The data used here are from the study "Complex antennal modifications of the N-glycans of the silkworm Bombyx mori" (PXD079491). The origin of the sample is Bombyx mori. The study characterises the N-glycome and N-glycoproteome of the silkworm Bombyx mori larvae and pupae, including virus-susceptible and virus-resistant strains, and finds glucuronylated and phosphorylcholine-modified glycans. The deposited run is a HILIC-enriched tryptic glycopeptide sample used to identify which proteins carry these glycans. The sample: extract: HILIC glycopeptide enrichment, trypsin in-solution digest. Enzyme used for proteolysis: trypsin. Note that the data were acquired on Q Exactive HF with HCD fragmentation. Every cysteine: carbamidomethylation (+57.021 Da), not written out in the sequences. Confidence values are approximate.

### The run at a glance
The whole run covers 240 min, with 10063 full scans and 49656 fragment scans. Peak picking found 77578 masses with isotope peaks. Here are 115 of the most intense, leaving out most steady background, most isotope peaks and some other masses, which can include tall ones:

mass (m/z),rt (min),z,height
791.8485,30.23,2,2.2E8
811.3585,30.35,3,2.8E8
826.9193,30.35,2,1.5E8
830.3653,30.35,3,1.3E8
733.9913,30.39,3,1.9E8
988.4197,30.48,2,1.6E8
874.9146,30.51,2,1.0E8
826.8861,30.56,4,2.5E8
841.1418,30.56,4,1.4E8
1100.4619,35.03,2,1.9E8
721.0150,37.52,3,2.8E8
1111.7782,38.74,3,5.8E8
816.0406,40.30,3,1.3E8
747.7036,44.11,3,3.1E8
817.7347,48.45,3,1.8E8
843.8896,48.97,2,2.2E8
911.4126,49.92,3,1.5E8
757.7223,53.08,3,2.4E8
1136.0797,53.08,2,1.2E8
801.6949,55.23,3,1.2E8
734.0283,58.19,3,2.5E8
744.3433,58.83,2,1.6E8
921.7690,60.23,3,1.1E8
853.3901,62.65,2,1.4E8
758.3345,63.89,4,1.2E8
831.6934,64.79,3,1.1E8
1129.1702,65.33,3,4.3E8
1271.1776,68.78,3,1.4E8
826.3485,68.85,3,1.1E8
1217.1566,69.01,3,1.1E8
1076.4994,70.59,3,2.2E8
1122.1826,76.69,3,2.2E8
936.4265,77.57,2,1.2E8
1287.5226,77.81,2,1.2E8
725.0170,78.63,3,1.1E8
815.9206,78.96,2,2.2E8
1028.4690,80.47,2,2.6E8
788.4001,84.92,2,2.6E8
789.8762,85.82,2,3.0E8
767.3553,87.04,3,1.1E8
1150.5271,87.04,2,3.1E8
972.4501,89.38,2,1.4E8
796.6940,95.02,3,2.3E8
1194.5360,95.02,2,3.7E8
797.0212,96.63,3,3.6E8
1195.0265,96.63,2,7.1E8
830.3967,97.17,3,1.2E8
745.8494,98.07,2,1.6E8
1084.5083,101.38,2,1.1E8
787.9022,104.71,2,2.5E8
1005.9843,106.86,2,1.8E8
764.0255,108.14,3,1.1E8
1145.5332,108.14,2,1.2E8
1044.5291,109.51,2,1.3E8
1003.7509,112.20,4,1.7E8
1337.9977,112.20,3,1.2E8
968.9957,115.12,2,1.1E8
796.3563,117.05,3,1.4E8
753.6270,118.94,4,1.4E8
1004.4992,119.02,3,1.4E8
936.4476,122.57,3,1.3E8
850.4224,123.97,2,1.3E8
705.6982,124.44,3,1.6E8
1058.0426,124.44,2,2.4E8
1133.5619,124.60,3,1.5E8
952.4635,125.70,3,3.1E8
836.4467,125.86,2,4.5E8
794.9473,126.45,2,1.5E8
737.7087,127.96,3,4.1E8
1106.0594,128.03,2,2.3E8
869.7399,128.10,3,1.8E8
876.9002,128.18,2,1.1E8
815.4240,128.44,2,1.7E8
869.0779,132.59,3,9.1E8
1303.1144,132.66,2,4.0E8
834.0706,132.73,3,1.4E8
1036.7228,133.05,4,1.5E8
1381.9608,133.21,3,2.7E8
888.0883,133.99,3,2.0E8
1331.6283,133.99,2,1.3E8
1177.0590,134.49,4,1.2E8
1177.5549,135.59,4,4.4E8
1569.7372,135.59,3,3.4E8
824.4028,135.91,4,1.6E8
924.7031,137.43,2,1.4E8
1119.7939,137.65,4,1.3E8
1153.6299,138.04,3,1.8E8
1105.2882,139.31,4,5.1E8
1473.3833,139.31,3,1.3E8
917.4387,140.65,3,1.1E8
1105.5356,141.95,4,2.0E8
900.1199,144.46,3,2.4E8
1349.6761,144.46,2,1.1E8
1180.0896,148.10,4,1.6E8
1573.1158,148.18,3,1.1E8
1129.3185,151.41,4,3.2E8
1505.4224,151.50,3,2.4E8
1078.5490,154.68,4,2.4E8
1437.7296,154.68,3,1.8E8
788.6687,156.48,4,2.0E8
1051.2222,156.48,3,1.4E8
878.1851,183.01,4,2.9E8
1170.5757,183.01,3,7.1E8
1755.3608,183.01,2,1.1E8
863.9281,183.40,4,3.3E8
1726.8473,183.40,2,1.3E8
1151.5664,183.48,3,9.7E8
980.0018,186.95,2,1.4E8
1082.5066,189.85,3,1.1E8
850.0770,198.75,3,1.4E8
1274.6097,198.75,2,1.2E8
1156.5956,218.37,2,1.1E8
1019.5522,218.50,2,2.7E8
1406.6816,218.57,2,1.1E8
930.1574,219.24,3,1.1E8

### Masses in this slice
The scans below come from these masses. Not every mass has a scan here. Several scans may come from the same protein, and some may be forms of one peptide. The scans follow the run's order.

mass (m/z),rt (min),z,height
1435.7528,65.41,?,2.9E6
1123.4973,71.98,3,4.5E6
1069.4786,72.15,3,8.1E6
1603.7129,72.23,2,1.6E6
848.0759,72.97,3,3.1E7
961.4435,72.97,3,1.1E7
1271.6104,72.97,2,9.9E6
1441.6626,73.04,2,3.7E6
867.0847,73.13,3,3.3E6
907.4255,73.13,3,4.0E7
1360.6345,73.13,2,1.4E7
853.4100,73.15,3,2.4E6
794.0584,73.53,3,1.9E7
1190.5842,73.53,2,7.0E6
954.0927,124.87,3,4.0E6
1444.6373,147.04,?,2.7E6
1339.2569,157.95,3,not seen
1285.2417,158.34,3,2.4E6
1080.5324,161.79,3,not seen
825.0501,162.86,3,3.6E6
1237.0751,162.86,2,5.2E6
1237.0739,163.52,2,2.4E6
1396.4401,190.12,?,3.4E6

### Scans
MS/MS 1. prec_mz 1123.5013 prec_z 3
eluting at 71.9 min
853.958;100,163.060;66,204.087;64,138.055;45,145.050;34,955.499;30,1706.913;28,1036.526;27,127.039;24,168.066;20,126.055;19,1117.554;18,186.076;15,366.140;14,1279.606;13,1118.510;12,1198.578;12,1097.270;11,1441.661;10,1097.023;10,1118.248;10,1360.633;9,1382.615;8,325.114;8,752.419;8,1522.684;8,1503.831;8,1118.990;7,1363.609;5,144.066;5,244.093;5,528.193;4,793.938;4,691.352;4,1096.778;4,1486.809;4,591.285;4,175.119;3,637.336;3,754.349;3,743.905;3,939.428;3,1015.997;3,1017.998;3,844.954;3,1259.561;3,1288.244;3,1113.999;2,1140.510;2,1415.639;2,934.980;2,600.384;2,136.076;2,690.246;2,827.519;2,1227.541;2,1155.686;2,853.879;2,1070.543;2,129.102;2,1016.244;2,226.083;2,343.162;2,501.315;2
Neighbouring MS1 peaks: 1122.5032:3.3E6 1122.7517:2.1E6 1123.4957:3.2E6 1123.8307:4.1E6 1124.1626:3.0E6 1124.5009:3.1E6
Sequence: ANYTNLQVVTRPK with an N-glycan of about 1865 Da, composition not settled
Estimated confidence: probable, 90%
Other possibilities: n/a
Protein: Hemolin (A0A8R2R6D9)
Fragment ions:
m/z 853.958: Y1^2
m/z 204.087: HexNAc oxonium
m/z 138.055: HexNAc fragment oxonium
m/z 955.499: Y2^2
m/z 1706.913: Y1
m/z 1036.526: Y3^2
m/z 168.066: HexNAc-2H2O oxonium
m/z 1117.554: Y4^2
m/z 186.076: HexNAc-H2O oxonium
m/z 366.140: HexHexNAc oxonium
m/z 1198.578: Y5^2
m/z 752.419: Y0^2
m/z 1503.831: Y0
m/z 144.066: HexNAc fragment oxonium
m/z 528.193: Hex2HexNAc oxonium
m/z 691.352: Y3^3
m/z 637.336: Y2^3
m/z 600.384: y5
m/z 136.076: imm(Y)
m/z 827.519: y7
m/z 1155.686: y10
m/z 129.102: y1-18
m/z 501.315: y4

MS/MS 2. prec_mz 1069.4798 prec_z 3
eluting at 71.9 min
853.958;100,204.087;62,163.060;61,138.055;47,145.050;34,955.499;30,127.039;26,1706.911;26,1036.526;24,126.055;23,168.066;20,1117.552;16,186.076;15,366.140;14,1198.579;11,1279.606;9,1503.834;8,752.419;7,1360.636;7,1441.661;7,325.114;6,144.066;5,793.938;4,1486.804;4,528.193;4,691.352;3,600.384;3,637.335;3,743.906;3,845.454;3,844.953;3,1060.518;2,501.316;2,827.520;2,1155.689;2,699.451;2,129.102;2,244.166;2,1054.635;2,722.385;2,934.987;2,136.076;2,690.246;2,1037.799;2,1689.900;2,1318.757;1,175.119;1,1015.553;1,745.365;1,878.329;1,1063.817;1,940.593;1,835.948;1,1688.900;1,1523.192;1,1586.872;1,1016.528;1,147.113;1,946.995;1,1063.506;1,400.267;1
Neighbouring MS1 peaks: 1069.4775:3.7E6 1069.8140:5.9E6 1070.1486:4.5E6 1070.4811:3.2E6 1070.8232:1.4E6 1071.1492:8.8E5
Sequence: AN(+1702.58)YTNLQVVTRPK
Estimated confidence: probable, 90%
Other possibilities: n/a
Protein: Hemolin (A0A8R2R6D9)
Fragment ions:
m/z 853.958: Y1^2
m/z 204.087: HexNAc oxonium
m/z 138.055: HexNAc fragment oxonium
m/z 955.499: Y2^2
m/z 1706.911: Y1
m/z 1036.526: Y3^2
m/z 168.066: HexNAc-2H2O oxonium
m/z 1117.552: Y4^2
m/z 186.076: HexNAc-H2O oxonium
m/z 366.140: HexHexNAc oxonium
m/z 1198.579: Y5^2
m/z 1503.834: Y0
m/z 752.419: Y0^2
m/z 144.066: HexNAc fragment oxonium
m/z 528.193: Hex2HexNAc oxonium
m/z 691.352: Y3^3
m/z 600.384: y5
m/z 637.335: Y2^3
m/z 501.316: y4
m/z 827.520: y7
m/z 1155.689: y10
m/z 699.451: y6
m/z 129.102: y1-18
m/z 244.166: y2
m/z 1054.635: y9
m/z 136.076: imm(Y)
m/z 1318.757: y11
m/z 745.365: Y4^3
m/z 940.593: y8
m/z 147.113: y1
m/z 400.267: y3

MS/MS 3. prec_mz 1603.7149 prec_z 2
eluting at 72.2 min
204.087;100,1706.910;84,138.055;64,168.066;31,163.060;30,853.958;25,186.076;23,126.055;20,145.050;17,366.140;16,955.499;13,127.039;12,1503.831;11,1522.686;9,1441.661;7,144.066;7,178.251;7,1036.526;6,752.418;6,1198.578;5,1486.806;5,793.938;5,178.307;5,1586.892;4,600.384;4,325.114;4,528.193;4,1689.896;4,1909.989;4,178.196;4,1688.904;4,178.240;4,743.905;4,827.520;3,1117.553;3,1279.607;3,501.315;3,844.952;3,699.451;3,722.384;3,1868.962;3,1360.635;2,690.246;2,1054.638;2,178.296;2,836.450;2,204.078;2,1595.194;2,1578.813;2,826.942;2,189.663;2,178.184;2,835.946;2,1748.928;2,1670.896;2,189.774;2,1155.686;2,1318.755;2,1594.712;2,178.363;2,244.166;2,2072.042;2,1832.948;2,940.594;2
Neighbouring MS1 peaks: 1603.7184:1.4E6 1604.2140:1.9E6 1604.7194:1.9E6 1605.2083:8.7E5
Sequence: AN(+1702.58)YTNLQVVTRPK
Estimated confidence: probable, 90%
Other possibilities: n/a
Protein: Hemolin (A0A8R2R6D9)
Fragment ions:
m/z 204.087: HexNAc oxonium
m/z 1706.910: Y1
m/z 138.055: HexNAc fragment oxonium
m/z 168.066: HexNAc-2H2O oxonium
m/z 853.958: Y1^2
m/z 186.076: HexNAc-H2O oxonium
m/z 366.140: HexHexNAc oxonium
m/z 955.499: Y2^2
m/z 1503.831: Y0
m/z 144.066: HexNAc fragment oxonium
m/z 1036.526: Y3^2
m/z 752.418: Y0^2
m/z 1198.578: Y5^2
m/z 600.384: y5
m/z 528.193: Hex2HexNAc oxonium
m/z 1909.989: Y2
m/z 1117.553: Y4^2
m/z 501.315: y4
m/z 699.451: y6
m/z 1054.638: y9
m/z 1155.686: y10
m/z 1318.755: y11
m/z 244.166: y2
m/z 2072.042: Y3
m/z 940.594: y8

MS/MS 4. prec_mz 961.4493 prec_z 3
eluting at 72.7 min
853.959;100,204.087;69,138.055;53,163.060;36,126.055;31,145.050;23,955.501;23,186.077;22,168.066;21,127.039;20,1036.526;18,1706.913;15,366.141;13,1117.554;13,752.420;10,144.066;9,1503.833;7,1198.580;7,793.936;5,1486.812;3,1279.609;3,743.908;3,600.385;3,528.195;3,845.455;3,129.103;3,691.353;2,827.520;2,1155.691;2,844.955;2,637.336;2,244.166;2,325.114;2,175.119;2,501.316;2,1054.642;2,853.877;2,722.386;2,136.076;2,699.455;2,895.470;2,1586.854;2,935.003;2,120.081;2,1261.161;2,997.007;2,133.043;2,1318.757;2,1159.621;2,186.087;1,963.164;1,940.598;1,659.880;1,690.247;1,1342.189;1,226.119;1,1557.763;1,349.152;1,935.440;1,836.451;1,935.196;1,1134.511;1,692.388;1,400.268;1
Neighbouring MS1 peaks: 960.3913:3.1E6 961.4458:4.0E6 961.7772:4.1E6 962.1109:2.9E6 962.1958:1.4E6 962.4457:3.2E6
Sequence: ANYTNLQVVTRPK carrying about 1379 Da of N-glycan of unsettled composition
Estimated confidence: probable, 90%
Other possibilities: n/a
Protein: Hemolin (A0A8R2R6D9)
Fragment ions:
m/z 853.959: Y1^2
m/z 204.087: HexNAc oxonium
m/z 138.055: HexNAc fragment oxonium
m/z 955.501: Y2^2
m/z 186.077: HexNAc-H2O oxonium
m/z 168.066: HexNAc-2H2O oxonium
m/z 1036.526: Y3^2
m/z 1706.913: Y1
m/z 366.141: HexHexNAc oxonium
m/z 1117.554: Y4^2
m/z 752.420: Y0^2
m/z 144.066: HexNAc fragment oxonium
m/z 1503.833: Y0
m/z 1198.580: Y5^2
m/z 600.385: y5
m/z 528.195: Hex2HexNAc oxonium
m/z 129.103: y1-18
m/z 691.353: Y3^3
m/z 827.520: y7
m/z 1155.691: y10
m/z 637.336: Y2^3
m/z 244.166: y2
m/z 501.316: y4
m/z 1054.642: y9
m/z 136.076: imm(Y)
m/z 699.455: y6
m/z 1318.757: y11
m/z 186.087: b2
m/z 940.598: y8
m/z 659.880: y11^2
m/z 349.152: b3
m/z 400.268: y3

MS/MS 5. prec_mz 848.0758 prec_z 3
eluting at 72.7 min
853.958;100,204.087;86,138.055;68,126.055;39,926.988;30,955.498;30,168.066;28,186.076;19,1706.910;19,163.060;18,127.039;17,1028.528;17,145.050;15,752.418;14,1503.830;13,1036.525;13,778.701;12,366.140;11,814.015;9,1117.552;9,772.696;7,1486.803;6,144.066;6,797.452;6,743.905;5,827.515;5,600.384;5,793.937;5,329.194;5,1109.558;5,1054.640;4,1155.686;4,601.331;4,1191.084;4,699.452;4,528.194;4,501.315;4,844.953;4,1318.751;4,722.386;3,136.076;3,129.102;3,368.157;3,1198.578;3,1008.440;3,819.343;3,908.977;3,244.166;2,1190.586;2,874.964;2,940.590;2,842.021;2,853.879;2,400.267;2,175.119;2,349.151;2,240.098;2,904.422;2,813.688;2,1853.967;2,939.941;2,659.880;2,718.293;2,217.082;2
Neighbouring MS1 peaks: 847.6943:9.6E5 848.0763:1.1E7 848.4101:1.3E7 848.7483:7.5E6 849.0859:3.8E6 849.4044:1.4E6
Sequence: AN(+1038.38)YTNLQVVTRPK
Estimated confidence: probable, 90%
Other possibilities: n/a
Protein: Hemolin (A0A8R2R6D9)
Fragment ions:
m/z 853.958: Y1^2
m/z 204.087: HexNAc oxonium
m/z 138.055: HexNAc fragment oxonium
m/z 926.988: Y1+Fuc^2
m/z 955.498: Y2^2
m/z 168.066: HexNAc-2H2O oxonium
m/z 186.076: HexNAc-H2O oxonium
m/z 1706.910: Y1
m/z 1028.528: Y2+Fuc^2
m/z 752.418: Y0^2
m/z 1503.830: Y0
m/z 1036.525: Y3^2
m/z 366.140: HexHexNAc oxonium
m/z 1117.552: Y4^2
m/z 144.066: HexNAc fragment oxonium
m/z 827.515: y7
m/z 600.384: y5
m/z 1054.640: y9
m/z 1155.686: y10
m/z 699.452: y6
m/z 528.194: Hex2HexNAc oxonium
m/z 501.315: y4
m/z 1318.751: y11
m/z 136.076: imm(Y)
m/z 129.102: y1-18
m/z 1198.578: Y5^2
m/z 244.166: y2
m/z 940.590: y8
m/z 400.267: y3
m/z 349.151: b3
m/z 659.880: y11^2

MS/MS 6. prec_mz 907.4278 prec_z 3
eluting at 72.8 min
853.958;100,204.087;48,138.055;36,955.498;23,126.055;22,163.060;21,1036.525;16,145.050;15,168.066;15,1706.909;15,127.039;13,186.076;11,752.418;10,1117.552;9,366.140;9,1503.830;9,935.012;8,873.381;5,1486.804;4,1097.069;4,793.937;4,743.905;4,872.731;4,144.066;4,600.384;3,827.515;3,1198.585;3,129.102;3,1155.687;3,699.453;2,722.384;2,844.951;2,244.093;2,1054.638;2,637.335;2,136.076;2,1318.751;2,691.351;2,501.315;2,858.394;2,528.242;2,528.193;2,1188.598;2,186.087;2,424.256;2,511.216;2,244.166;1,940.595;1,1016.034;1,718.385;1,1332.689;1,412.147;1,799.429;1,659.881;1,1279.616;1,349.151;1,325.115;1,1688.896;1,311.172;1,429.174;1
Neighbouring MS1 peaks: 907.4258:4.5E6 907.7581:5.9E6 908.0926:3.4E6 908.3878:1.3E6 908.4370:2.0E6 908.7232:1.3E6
Sequence: AN(+1216.42)YTNLQVVTRPK
Estimated confidence: probable, 90%
Other possibilities: n/a
Protein: Hemolin (A0A8R2R6D9)
Fragment ions:
m/z 853.958: Y1^2
m/z 204.087: HexNAc oxonium
m/z 138.055: HexNAc fragment oxonium
m/z 955.498: Y2^2
m/z 1036.525: Y3^2
m/z 168.066: HexNAc-2H2O oxonium
m/z 1706.909: Y1
m/z 186.076: HexNAc-H2O oxonium
m/z 752.418: Y0^2
m/z 1117.552: Y4^2
m/z 366.140: HexHexNAc oxonium
m/z 1503.830: Y0
m/z 144.066: HexNAc fragment oxonium
m/z 600.384: y5
m/z 827.515: y7
m/z 1198.585: Y5^2
m/z 129.102: y1-18
m/z 1155.687: y10
m/z 699.453: y6
m/z 1054.638: y9
m/z 637.335: Y2^3
m/z 136.076: imm(Y)
m/z 1318.751: y11
m/z 691.351: Y3^3
m/z 501.315: y4
m/z 528.193: Hex2HexNAc oxonium
m/z 186.087: b2
m/z 244.166: y2
m/z 940.595: y8
m/z 659.881: y11^2
m/z 349.151: b3

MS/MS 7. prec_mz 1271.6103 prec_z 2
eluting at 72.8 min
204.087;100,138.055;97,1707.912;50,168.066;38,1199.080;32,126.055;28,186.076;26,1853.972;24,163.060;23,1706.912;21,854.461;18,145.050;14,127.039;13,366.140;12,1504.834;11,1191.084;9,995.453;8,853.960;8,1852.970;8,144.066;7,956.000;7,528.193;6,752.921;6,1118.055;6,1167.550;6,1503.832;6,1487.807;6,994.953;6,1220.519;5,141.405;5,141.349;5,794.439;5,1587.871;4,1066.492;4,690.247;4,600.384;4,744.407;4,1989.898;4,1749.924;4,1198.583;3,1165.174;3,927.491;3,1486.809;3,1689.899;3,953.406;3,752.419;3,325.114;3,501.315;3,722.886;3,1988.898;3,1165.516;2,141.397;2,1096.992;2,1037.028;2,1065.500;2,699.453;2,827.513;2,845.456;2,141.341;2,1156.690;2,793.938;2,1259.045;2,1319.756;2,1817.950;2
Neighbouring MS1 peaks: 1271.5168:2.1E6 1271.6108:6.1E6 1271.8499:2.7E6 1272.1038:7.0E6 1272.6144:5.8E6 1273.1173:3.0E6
Sequence: AN(+1038.38)YTNLQVVTRPK
Estimated confidence: probable, 90%
Other possibilities: n/a
Protein: Hemolin (A0A8R2R6D9)
Fragment ions:
m/z 204.087: HexNAc oxonium
m/z 138.055: HexNAc fragment oxonium
m/z 168.066: HexNAc-2H2O oxonium
m/z 186.076: HexNAc-H2O oxonium
m/z 1706.912: Y1
m/z 366.140: HexHexNAc oxonium
m/z 853.960: Y1^2
m/z 1852.970: Y1+Fuc
m/z 144.066: HexNAc fragment oxonium
m/z 528.193: Hex2HexNAc oxonium
m/z 1503.832: Y0
m/z 600.384: y5
m/z 1198.583: Y5^2
m/z 752.419: Y0^2
m/z 501.315: y4
m/z 699.453: y6
m/z 827.513: y7

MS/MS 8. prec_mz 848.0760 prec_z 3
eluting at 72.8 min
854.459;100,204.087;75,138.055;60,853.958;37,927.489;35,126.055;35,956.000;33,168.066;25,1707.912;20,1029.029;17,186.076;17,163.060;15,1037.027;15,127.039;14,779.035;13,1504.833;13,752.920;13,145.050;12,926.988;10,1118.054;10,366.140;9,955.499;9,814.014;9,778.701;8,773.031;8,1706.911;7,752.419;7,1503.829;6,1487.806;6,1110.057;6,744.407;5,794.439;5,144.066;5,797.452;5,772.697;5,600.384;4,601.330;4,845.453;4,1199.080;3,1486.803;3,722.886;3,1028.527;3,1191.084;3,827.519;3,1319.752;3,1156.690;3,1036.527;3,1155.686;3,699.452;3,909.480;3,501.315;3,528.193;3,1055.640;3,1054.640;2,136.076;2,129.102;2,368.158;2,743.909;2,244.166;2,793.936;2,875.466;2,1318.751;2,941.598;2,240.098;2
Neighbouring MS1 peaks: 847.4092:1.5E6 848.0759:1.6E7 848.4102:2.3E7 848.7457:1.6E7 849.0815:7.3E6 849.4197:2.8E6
Sequence: AN(+1038.38)YTNLQVVTRPK
Estimated confidence: probable, 90%
Other possibilities: n/a
Protein: Hemolin (A0A8R2R6D9)
Fragment ions:
m/z 204.087: HexNAc oxonium
m/z 138.055: HexNAc fragment oxonium
m/z 853.958: Y1^2
m/z 168.066: HexNAc-2H2O oxonium
m/z 186.076: HexNAc-H2O oxonium
m/z 926.988: Y1+Fuc^2
m/z 366.140: HexHexNAc oxonium
m/z 955.499: Y2^2
m/z 1706.911: Y1
m/z 752.419: Y0^2
m/z 1503.829: Y0
m/z 144.066: HexNAc fragment oxonium
m/z 600.384: y5
m/z 1028.527: Y2+Fuc^2
m/z 1156.690: y10 iso1
m/z 1036.527: Y3^2
m/z 1155.686: y10
m/z 699.452: y6
m/z 501.315: y4
m/z 528.193: Hex2HexNAc oxonium
m/z 1055.640: y9 iso1
m/z 1054.640: y9
m/z 136.076: imm(Y)
m/z 129.102: y1-18
m/z 244.166: y2
m/z 1318.751: y11

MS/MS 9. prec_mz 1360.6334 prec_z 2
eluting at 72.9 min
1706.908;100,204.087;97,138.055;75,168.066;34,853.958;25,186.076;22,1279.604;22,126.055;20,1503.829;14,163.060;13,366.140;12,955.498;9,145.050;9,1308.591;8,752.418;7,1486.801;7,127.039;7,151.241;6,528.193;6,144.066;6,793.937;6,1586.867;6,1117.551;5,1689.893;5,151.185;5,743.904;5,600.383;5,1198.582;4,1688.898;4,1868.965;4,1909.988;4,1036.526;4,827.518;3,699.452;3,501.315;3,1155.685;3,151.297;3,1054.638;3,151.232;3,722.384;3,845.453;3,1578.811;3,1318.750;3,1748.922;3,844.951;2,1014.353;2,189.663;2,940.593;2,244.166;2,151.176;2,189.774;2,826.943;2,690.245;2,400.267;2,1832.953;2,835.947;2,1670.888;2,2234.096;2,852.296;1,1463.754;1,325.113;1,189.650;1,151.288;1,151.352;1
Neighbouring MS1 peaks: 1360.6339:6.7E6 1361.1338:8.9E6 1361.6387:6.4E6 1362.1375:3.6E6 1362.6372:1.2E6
Sequence: AN(+1216.42)YTNLQVVTRPK
Estimated confidence: probable, 90%
Other possibilities: n/a
Protein: Hemolin (A0A8R2R6D9)
Fragment ions:
m/z 1706.908: Y1
m/z 204.087: HexNAc oxonium
m/z 138.055: HexNAc fragment oxonium
m/z 168.066: HexNAc-2H2O oxonium
m/z 853.958: Y1^2
m/z 186.076: HexNAc-H2O oxonium
m/z 1503.829: Y0
m/z 366.140: HexHexNAc oxonium
m/z 955.498: Y2^2
m/z 752.418: Y0^2
m/z 528.193: Hex2HexNAc oxonium
m/z 144.066: HexNAc fragment oxonium
m/z 1117.551: Y4^2
m/z 600.383: y5
m/z 1198.582: Y5^2
m/z 1909.988: Y2
m/z 1036.526: Y3^2
m/z 827.518: y7
m/z 699.452: y6
m/z 501.315: y4
m/z 1155.685: y10
m/z 1054.638: y9
m/z 1318.750: y11
m/z 940.593: y8
m/z 244.166: y2
m/z 400.267: y3
m/z 2234.096: Y4

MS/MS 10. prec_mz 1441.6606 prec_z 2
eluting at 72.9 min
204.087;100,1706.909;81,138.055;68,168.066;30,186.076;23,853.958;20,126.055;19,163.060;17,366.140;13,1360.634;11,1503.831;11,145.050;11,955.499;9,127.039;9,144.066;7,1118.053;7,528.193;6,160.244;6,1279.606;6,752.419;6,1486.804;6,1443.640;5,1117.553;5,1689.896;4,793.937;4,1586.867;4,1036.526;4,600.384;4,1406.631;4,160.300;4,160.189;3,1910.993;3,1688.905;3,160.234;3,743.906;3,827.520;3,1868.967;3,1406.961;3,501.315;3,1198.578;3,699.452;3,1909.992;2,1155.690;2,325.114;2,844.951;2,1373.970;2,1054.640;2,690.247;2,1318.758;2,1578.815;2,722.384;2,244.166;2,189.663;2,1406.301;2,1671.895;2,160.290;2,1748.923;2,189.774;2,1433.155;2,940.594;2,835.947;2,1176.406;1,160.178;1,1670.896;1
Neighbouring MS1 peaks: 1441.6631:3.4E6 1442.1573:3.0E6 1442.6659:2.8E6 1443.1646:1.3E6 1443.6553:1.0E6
Sequence: AN(+1378.48)YTNLQVVTRPK
Estimated confidence: probable, 90%
Other possibilities: n/a
Protein: Hemolin (A0A8R2R6D9)
Fragment ions:
m/z 204.087: HexNAc oxonium
m/z 1706.909: Y1
m/z 138.055: HexNAc fragment oxonium
m/z 168.066: HexNAc-2H2O oxonium
m/z 186.076: HexNAc-H2O oxonium
m/z 853.958: Y1^2
m/z 366.140: HexHexNAc oxonium
m/z 1503.831: Y0
m/z 955.499: Y2^2
m/z 144.066: HexNAc fragment oxonium
m/z 1118.053: Y4^2 iso1
m/z 528.193: Hex2HexNAc oxonium
m/z 752.419: Y0^2
m/z 1117.553: Y4^2
m/z 1036.526: Y3^2
m/z 600.384: y5
m/z 1910.993: Y2 iso1
m/z 501.315: y4
m/z 1198.578: Y5^2
m/z 699.452: y6
m/z 1909.992: Y2
m/z 1155.690: y10
m/z 1054.640: y9
m/z 1318.758: y11
m/z 244.166: y2
m/z 940.594: y8

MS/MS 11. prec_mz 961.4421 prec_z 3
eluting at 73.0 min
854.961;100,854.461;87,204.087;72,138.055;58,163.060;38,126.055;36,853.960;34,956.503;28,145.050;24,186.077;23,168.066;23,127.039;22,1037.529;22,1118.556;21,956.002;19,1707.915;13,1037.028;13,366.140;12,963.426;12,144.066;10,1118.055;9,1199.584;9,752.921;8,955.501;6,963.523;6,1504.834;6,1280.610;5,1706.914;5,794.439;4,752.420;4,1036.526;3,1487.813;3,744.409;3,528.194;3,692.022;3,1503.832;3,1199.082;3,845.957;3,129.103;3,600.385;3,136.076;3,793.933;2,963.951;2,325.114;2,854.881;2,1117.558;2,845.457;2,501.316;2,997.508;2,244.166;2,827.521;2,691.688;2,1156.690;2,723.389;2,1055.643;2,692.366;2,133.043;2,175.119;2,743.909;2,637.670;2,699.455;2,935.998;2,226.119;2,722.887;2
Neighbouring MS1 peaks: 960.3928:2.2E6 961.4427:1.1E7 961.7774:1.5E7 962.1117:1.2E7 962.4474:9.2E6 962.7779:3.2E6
Sequence: AN(+1378.48)YTNLQVVTRPK
Estimated confidence: probable, 90%
Other possibilities: n/a
Protein: Hemolin (A0A8R2R6D9)
Fragment ions:
m/z 204.087: HexNAc oxonium
m/z 138.055: HexNAc fragment oxonium
m/z 853.960: Y1^2
m/z 186.077: HexNAc-H2O oxonium
m/z 168.066: HexNAc-2H2O oxonium
m/z 366.140: HexHexNAc oxonium
m/z 144.066: HexNAc fragment oxonium
m/z 955.501: Y2^2
m/z 1706.914: Y1
m/z 752.420: Y0^2
m/z 1036.526: Y3^2
m/z 528.194: Hex2HexNAc oxonium
m/z 1503.832: Y0
m/z 129.103: y1-18
m/z 600.385: y5
m/z 136.076: imm(Y)
m/z 1117.558: Y4^2
m/z 501.316: y4
m/z 244.166: y2
m/z 699.455: y6

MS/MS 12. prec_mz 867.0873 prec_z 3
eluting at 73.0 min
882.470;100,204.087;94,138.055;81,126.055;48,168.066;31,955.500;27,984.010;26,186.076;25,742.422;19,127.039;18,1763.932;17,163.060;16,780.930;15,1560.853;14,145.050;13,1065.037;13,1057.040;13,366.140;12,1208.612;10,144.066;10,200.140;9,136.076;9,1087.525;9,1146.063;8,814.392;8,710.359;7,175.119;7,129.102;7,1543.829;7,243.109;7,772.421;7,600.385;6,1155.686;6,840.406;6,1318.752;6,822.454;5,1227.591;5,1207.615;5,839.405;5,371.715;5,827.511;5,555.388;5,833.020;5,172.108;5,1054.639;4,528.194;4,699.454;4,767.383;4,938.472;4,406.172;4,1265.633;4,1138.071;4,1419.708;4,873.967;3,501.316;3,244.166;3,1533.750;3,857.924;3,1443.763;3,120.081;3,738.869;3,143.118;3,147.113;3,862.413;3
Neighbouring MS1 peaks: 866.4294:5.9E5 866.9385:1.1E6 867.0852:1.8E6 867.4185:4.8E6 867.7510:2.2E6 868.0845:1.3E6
Sequence: no peptide assigned

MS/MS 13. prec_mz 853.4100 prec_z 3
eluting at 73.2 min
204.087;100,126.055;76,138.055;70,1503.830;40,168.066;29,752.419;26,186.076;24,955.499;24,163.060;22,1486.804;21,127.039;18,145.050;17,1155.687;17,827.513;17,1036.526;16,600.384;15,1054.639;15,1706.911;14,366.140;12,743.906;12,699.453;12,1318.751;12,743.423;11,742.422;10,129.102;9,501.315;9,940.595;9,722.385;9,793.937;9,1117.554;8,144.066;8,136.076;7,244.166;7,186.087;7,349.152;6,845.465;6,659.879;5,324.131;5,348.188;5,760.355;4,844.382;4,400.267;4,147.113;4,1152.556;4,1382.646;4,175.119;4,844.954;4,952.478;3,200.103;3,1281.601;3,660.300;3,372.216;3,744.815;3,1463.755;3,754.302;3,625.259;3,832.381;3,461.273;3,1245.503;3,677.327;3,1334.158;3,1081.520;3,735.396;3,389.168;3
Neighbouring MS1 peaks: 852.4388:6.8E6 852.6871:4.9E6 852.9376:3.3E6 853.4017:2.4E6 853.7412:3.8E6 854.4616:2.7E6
Sequence: AN(+1054.37)YTNLQVVTRPK
Estimated confidence: probable, 90%
Other possibilities: n/a
Protein: Hemolin (A0A8R2R6D9)
Fragment ions:
m/z 204.087: HexNAc oxonium
m/z 138.055: HexNAc fragment oxonium
m/z 1503.830: Y0
m/z 168.066: HexNAc-2H2O oxonium
m/z 752.419: Y0^2
m/z 186.076: HexNAc-H2O oxonium
m/z 955.499: Y2^2
m/z 1155.687: y10
m/z 827.513: y7
m/z 1036.526: Y3^2
m/z 600.384: y5
m/z 1054.639: y9
m/z 1706.911: Y1
m/z 366.140: HexHexNAc oxonium
m/z 699.453: y6
m/z 1318.751: y11
m/z 129.102: y1-18
m/z 501.315: y4
m/z 940.595: y8
m/z 1117.554: Y4^2
m/z 144.066: HexNAc fragment oxonium
m/z 136.076: imm(Y)
m/z 244.166: y2
m/z 186.087: b2
m/z 349.152: b3
m/z 659.879: y11^2
m/z 400.267: y3
m/z 147.113: y1
m/z 660.300: b6-17
m/z 677.327: b6

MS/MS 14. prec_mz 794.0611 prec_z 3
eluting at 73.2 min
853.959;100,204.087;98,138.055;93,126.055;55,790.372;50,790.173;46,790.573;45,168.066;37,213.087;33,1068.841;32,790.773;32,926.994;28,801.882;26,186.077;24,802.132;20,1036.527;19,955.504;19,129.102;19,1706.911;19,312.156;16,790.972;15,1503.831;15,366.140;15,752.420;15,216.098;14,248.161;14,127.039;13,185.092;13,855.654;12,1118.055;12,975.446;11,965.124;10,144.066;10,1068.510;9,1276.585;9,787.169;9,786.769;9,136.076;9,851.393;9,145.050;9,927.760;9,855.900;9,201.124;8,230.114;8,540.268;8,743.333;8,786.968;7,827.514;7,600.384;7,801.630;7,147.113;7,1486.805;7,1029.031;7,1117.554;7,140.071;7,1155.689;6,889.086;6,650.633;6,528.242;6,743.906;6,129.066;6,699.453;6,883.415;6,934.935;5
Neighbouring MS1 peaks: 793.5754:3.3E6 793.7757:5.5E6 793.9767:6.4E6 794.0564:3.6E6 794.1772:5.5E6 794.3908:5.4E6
Sequence: ANYTNLQVVTRPK plus an N-glycan near 876 Da; its composition is open
Estimated confidence: probable, 90%
Other possibilities: n/a
Protein: Hemolin (A0A8R2R6D9)
Fragment ions:
m/z 853.959: Y1^2
m/z 204.087: HexNAc oxonium
m/z 138.055: HexNAc fragment oxonium
m/z 168.066: HexNAc-2H2O oxonium
m/z 926.994: Y1+Fuc^2
m/z 186.077: HexNAc-H2O oxonium
m/z 1036.527: Y3^2
m/z 955.504: Y2^2
m/z 129.102: y1-18
m/z 1706.911: Y1
m/z 1503.831: Y0
m/z 366.140: HexHexNAc oxonium
m/z 752.420: Y0^2
m/z 216.098: int TN
m/z 1118.055: Y4^2 iso1
m/z 144.066: HexNAc fragment oxonium
m/z 136.076: imm(Y)
m/z 201.124: int VT
m/z 827.514: y7
m/z 600.384: y5
m/z 147.113: y1
m/z 1117.554: Y4^2
m/z 1155.689: y10
m/z 699.453: y6

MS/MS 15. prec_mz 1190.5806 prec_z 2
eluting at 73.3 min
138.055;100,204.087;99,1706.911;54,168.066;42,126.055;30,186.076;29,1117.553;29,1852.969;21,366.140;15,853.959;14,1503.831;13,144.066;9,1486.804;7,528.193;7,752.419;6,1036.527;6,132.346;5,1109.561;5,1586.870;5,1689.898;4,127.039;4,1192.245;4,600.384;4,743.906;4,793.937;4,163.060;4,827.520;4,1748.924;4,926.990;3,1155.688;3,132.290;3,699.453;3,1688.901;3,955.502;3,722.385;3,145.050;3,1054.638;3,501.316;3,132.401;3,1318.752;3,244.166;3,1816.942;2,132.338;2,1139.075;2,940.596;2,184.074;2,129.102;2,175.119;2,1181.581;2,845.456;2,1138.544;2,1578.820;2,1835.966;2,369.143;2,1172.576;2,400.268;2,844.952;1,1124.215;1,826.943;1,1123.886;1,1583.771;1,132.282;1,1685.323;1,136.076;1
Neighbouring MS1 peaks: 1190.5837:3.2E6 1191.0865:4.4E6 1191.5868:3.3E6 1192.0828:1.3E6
Sequence: AN(+876.32)YTNLQVVTRPK
Estimated confidence: probable, 90%
Other possibilities: n/a
Protein: Hemolin (A0A8R2R6D9)
Fragment ions:
m/z 138.055: HexNAc fragment oxonium
m/z 204.087: HexNAc oxonium
m/z 1706.911: Y1
m/z 168.066: HexNAc-2H2O oxonium
m/z 186.076: HexNAc-H2O oxonium
m/z 1117.553: Y4^2
m/z 1852.969: Y1+Fuc
m/z 366.140: HexHexNAc oxonium
m/z 853.959: Y1^2
m/z 1503.831: Y0
m/z 144.066: HexNAc fragment oxonium
m/z 528.193: Hex2HexNAc oxonium
m/z 752.419: Y0^2
m/z 1036.527: Y3^2
m/z 600.384: y5
m/z 827.520: y7
m/z 926.990: Y1+Fuc^2
m/z 1155.688: y10
m/z 699.453: y6
m/z 955.502: Y2^2
m/z 1054.638: y9
m/z 501.316: y4
m/z 1318.752: y11
m/z 244.166: y2
m/z 940.596: y8
m/z 129.102: y1-18
m/z 400.268: y3
m/z 136.076: imm(Y)

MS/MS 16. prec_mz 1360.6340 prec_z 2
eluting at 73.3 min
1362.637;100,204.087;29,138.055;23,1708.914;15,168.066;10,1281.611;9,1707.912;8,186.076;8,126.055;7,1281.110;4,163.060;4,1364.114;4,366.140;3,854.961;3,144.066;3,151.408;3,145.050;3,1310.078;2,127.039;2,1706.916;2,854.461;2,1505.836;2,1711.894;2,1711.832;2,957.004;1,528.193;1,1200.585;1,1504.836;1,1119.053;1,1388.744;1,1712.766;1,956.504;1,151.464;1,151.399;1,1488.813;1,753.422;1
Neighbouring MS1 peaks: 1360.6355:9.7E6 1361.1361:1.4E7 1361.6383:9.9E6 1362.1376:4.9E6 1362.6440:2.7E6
Sequence: unassigned

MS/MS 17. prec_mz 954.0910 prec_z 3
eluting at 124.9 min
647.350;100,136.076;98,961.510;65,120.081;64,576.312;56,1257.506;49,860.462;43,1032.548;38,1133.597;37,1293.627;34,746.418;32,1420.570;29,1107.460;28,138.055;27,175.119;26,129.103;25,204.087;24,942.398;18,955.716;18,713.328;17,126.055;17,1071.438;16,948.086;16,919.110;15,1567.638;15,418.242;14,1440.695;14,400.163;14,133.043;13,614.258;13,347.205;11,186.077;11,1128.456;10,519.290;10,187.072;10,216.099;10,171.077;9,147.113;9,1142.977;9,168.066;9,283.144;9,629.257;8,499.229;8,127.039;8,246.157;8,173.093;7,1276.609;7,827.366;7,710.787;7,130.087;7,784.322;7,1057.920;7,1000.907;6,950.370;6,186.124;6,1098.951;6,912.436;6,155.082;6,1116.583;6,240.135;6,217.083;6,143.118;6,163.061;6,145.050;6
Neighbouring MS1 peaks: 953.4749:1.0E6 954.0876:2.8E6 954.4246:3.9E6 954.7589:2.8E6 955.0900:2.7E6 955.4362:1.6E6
Sequence: FDHVDVNDEGEYFCTATNVAGTATAR
Estimated confidence: confident, 99%
Other possibilities: n/a
Protein: Hemolin (A0A8R2R6D9)
Fragment ions:
m/z 647.350: y7
m/z 136.076: imm(Y)
m/z 961.510: y10
m/z 120.081: imm(F)
m/z 576.312: y6
m/z 1257.506: b11
m/z 860.462: y9
m/z 1032.548: y11
m/z 1133.597: y12
m/z 1293.627: y13
m/z 746.418: y8
m/z 1420.570: b12
m/z 1107.460: b19^2
m/z 175.119: y1
m/z 942.398: b8
m/z 713.328: b6
m/z 1071.438: b9
m/z 948.086: p-18^3
m/z 1567.638: b13
m/z 418.242: y4
m/z 1440.695: y14
m/z 400.163: b3
m/z 133.043: imm(C(cam))
m/z 614.258: b5
m/z 347.205: y3
m/z 1128.456: b10
m/z 519.290: y5
m/z 187.072: int EG
m/z 216.099: int TN
m/z 1142.977: b20^2
m/z 629.257: b11^2
m/z 499.229: b4
m/z 246.157: y2
m/z 173.093: int TA
m/z 1276.609: y13-17
m/z 827.366: b7
m/z 710.787: b12^2
m/z 784.322: b13^2
m/z 1057.920: b18^2
m/z 1000.907: b17^2
m/z 1098.951: b19-17^2
m/z 155.082: int TA-18

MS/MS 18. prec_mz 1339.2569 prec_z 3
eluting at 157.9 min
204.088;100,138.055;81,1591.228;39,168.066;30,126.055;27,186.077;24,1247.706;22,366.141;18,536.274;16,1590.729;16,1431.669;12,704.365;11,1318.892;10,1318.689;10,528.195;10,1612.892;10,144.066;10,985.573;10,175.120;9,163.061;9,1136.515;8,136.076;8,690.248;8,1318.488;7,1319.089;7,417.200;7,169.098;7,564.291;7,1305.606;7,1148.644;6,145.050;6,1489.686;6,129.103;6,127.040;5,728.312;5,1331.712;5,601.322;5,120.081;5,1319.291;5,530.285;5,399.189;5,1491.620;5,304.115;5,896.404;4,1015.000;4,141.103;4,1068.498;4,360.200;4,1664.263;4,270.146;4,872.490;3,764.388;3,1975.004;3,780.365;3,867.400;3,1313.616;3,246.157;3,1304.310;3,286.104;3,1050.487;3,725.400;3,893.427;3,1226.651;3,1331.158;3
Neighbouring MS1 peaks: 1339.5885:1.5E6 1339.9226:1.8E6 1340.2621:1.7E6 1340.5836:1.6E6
Sequence: not identified

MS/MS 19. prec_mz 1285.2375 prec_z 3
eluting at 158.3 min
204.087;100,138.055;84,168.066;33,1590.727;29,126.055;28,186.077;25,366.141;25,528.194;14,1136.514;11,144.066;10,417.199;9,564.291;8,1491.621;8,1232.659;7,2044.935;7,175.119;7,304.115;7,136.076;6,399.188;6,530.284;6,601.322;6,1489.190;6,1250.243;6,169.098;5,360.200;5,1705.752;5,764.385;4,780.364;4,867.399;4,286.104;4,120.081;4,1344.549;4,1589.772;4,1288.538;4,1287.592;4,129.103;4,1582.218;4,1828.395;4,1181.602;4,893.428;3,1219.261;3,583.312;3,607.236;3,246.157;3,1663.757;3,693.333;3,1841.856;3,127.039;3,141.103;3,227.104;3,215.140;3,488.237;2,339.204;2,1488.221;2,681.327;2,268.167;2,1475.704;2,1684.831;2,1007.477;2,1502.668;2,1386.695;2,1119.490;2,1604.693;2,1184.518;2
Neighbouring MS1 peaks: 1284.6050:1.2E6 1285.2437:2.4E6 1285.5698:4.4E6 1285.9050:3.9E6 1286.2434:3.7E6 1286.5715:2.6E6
Sequence: SDTLIAYENEPEITIFCN(+876.32)SSEGFNAR
Estimated confidence: probable, 90%
Other possibilities: n/a
Protein: Hemolin (A0A8R2R6D9)
Fragment ions:
m/z 204.087: HexNAc oxonium
m/z 138.055: HexNAc fragment oxonium
m/z 168.066: HexNAc-2H2O oxonium
m/z 1590.727: Y1^2
m/z 186.077: HexNAc-H2O oxonium
m/z 366.141: HexHexNAc oxonium
m/z 528.194: Hex2HexNAc oxonium
m/z 1136.514: b10
m/z 144.066: HexNAc fragment oxonium
m/z 417.199: b4
m/z 564.291: y5
m/z 175.119: y1
m/z 304.115: b3
m/z 136.076: imm(Y)
m/z 399.188: b4-18
m/z 530.284: b5
m/z 601.322: b6
m/z 1489.190: Y0^2
m/z 360.200: y3
m/z 764.385: b7
m/z 780.364: y7
m/z 867.399: y8
m/z 286.104: b3-18
m/z 120.081: imm(F)
m/z 1288.538: y11
m/z 893.428: b8
m/z 583.312: b6-18
m/z 246.157: y2
m/z 1663.757: Y1+Fuc^2
m/z 693.333: y6
m/z 1841.856: y16
m/z 227.104: int EP
m/z 215.140: int TL
m/z 1475.704: b13
m/z 1007.477: b9
m/z 1502.668: y13
m/z 1119.490: b10-17

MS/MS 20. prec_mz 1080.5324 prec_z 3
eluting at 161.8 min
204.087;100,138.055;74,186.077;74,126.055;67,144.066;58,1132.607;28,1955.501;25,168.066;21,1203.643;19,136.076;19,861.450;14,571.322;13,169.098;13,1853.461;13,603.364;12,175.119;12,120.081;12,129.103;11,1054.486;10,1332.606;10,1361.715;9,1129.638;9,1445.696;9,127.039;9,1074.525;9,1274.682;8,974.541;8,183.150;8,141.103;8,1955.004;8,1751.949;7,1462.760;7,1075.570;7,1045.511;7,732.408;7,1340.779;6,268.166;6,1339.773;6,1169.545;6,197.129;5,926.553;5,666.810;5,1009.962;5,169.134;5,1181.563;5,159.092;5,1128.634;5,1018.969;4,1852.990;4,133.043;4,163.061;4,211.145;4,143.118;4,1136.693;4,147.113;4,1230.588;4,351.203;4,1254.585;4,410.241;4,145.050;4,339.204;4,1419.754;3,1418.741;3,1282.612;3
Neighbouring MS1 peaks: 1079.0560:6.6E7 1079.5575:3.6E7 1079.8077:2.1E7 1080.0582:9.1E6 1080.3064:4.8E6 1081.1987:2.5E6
Sequence: IPSIAERDDGDYICTATSAAGTIEEPFAIR
Estimated confidence: confident, 98%
Other possibilities: n/a
Protein: Hemolin (A0A8R2R6D9)
Fragment ions:
m/z 1132.607: y10
m/z 1203.643: y11
m/z 136.076: imm(Y)
m/z 861.450: y7
m/z 603.364: y5
m/z 175.119: y1
m/z 120.081: imm(F)
m/z 1054.486: b20^2
m/z 1332.606: b12
m/z 1361.715: y13
m/z 1445.696: b13
m/z 1074.525: p-18^3
m/z 1274.682: y12
m/z 974.541: y8
m/z 183.150: a2
m/z 1462.760: y14
m/z 732.408: y6
m/z 1169.545: b11
m/z 666.810: b12^2
m/z 1009.962: b19-18^2
m/z 1181.563: b23-17^2
m/z 1018.969: b19^2
m/z 133.043: imm(C(cam))
m/z 211.145: b2
m/z 1254.585: b24^2

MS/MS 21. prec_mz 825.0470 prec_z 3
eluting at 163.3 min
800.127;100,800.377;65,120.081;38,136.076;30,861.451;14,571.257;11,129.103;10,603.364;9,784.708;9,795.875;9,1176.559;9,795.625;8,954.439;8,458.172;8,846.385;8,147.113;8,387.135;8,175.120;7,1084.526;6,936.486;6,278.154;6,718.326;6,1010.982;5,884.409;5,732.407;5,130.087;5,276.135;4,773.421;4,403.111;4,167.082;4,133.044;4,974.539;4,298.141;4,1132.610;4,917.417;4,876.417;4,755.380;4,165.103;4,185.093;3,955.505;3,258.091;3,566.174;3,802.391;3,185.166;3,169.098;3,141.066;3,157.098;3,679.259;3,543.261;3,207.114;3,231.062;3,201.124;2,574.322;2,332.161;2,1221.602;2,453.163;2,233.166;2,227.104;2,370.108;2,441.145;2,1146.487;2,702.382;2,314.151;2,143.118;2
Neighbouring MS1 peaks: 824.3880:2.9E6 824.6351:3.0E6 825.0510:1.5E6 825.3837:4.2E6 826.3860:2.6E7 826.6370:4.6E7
Relative to scan 20, this peptide measures about 766.46 Da lighter. Shared peaks include that scan's y1, y5, y6, y7, y8 and y10.
Sequence: DDGDYICTATSAAGTIEEPFAIR
Estimated confidence: probable, 90%
Other possibilities: n/a
Protein: Hemolin (A0A8R2R6D9)
Fragment ions:
m/z 120.081: imm(F)
m/z 136.076: imm(Y)
m/z 861.451: y7
m/z 603.364: y5
m/z 175.120: y1
m/z 1084.526: y20-18^2
m/z 732.407: y6
m/z 403.111: b4
m/z 133.044: imm(C(cam))
m/z 974.539: y8
m/z 1132.610: y10
m/z 566.174: b5
m/z 679.259: b6
m/z 231.062: b2

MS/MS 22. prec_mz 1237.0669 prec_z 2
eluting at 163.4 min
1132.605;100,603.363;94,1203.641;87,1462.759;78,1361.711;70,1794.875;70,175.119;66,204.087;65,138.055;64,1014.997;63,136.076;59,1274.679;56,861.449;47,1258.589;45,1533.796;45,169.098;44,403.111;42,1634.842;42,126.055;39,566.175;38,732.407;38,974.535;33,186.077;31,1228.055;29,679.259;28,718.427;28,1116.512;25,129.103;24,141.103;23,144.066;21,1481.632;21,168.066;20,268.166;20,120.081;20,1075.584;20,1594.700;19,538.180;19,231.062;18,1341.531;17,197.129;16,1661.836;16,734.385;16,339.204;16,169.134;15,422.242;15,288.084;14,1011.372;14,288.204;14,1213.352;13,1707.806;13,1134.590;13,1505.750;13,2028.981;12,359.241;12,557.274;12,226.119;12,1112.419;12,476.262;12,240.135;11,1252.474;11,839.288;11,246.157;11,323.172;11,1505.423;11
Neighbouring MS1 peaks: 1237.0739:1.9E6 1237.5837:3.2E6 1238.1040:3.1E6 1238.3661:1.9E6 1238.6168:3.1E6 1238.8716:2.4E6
The same neutral mass as scan 21, at another charge and at about the same time. Shared peaks include that scan's b5, b6, y1, y5, y6, y7, y8 and y10.
Sequence: DDGDYICTATSAAGTIEEPFAIR
Estimated confidence: confident, 99%
Other possibilities: n/a
Protein: Hemolin (A0A8R2R6D9)
Fragment ions:
m/z 1132.605: y10
m/z 603.363: y5
m/z 1203.641: y11
m/z 1462.759: y14
m/z 1361.711: y13
m/z 1794.875: y17
m/z 175.119: y1
m/z 136.076: imm(Y)
m/z 1274.679: y12
m/z 861.449: y7
m/z 1533.796: y15
m/z 403.111: b4
m/z 1634.842: y16
m/z 566.175: b5
m/z 732.407: y6
m/z 974.535: y8
m/z 1228.055: p-18^2
m/z 679.259: b6
m/z 120.081: imm(F)
m/z 1075.584: y9
m/z 538.180: a5
m/z 231.062: b2
m/z 1341.531: b13
m/z 288.084: b3
m/z 1011.372: b9
m/z 288.204: y2
m/z 359.241: y3
m/z 1112.419: b10
m/z 1252.474: b12-18
m/z 839.288: b7

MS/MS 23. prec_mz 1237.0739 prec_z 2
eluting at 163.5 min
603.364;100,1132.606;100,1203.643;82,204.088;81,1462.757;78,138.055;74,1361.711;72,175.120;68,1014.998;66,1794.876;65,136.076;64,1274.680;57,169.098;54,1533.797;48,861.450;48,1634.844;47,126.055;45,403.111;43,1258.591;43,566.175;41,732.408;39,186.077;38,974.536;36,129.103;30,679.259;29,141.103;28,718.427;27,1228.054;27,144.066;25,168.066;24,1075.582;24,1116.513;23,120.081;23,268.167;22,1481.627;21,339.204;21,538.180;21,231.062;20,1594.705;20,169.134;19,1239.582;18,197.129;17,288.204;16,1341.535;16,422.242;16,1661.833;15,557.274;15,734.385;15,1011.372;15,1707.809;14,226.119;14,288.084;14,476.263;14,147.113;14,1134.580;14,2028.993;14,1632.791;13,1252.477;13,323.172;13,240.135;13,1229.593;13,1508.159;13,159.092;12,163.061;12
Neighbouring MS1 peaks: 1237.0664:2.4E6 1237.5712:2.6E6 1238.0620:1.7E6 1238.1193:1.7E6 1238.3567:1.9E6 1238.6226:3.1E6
Same precursor as scan 22 and at about the same time. Recurring here: scan 22's y10, y11, y12, y13, y14, y15, y16 and y17.
Sequence: DDGDYICTATSAAGTIEEPFAIR
Estimated confidence: confident, 99%
Other possibilities: n/a
Protein: Hemolin (A0A8R2R6D9)
Fragment ions:
m/z 603.364: y5
m/z 1132.606: y10
m/z 1203.643: y11
m/z 1462.757: y14
m/z 1361.711: y13
m/z 175.120: y1
m/z 1794.876: y17
m/z 136.076: imm(Y)
m/z 1274.680: y12
m/z 1533.797: y15
m/z 861.450: y7
m/z 1634.844: y16
m/z 403.111: b4
m/z 566.175: b5
m/z 732.408: y6
m/z 974.536: y8
m/z 679.259: b6
m/z 1228.054: p-18^2
m/z 1075.582: y9
m/z 120.081: imm(F)
m/z 538.180: a5
m/z 231.062: b2
m/z 288.204: y2
m/z 1341.535: b13
m/z 1011.372: b9
m/z 288.084: b3
m/z 1252.477: b12-18

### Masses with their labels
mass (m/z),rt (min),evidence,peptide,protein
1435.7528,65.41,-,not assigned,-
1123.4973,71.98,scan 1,"ANYTNLQVVTRPK, glycosylated (about 1865 Da of glycan, composition uncertain)",Hemolin (A0A8R2R6D9)
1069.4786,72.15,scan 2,AN(+1702.58)YTNLQVVTRPK,Hemolin (A0A8R2R6D9)
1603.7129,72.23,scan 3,AN(+1702.58)YTNLQVVTRPK,Hemolin (A0A8R2R6D9)
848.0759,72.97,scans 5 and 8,AN(+1038.38)YTNLQVVTRPK,Hemolin (A0A8R2R6D9)
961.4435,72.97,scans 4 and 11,"ANYTNLQVVTRPK with an N-glycan of about 1379 Da, composition not settled",Hemolin (A0A8R2R6D9)
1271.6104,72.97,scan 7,AN(+1038.38)YTNLQVVTRPK,Hemolin (A0A8R2R6D9)
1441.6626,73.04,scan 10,AN(+1378.48)YTNLQVVTRPK,Hemolin (A0A8R2R6D9)
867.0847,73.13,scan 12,not assigned,-
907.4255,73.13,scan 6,AN(+1216.42)YTNLQVVTRPK,Hemolin (A0A8R2R6D9)
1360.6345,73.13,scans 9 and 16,AN(+1216.42)YTNLQVVTRPK,Hemolin (A0A8R2R6D9)
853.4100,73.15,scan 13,AN(+1054.37)YTNLQVVTRPK,Hemolin (A0A8R2R6D9)
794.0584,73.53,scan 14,ANYTNLQVVTRPK carrying about 876 Da of N-glycan of unsettled composition,Hemolin (A0A8R2R6D9)
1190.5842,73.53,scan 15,AN(+876.32)YTNLQVVTRPK,Hemolin (A0A8R2R6D9)
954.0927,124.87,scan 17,FDHVDVNDEGEYFCTATNVAGTATAR,Hemolin (A0A8R2R6D9)
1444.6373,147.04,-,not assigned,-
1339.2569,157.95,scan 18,not assigned,-
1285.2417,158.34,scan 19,SDTLIAYENEPEITIFCN(+876.32)SSEGFNAR,Hemolin (A0A8R2R6D9)
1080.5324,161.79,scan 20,IPSIAERDDGDYICTATSAAGTIEEPFAIR,Hemolin (A0A8R2R6D9)
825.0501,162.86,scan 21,DDGDYICTATSAAGTIEEPFAIR,Hemolin (A0A8R2R6D9)
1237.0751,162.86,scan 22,DDGDYICTATSAAGTIEEPFAIR,Hemolin (A0A8R2R6D9)
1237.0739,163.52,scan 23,DDGDYICTATSAAGTIEEPFAIR,Hemolin (A0A8R2R6D9)
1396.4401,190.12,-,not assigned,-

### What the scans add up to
- Scans 1, 2, 3, 4, 5, 6, 7, 8, 9, 10, 11, 13, 14, 15, 17, 19, 20, 21, 22 and 23: 5 peptides of Hemolin (A0A8R2R6D9). These scans cover residues 2860-2885, 2949-2978, 3011-3036 and 3084-3096 of its 4079 residues.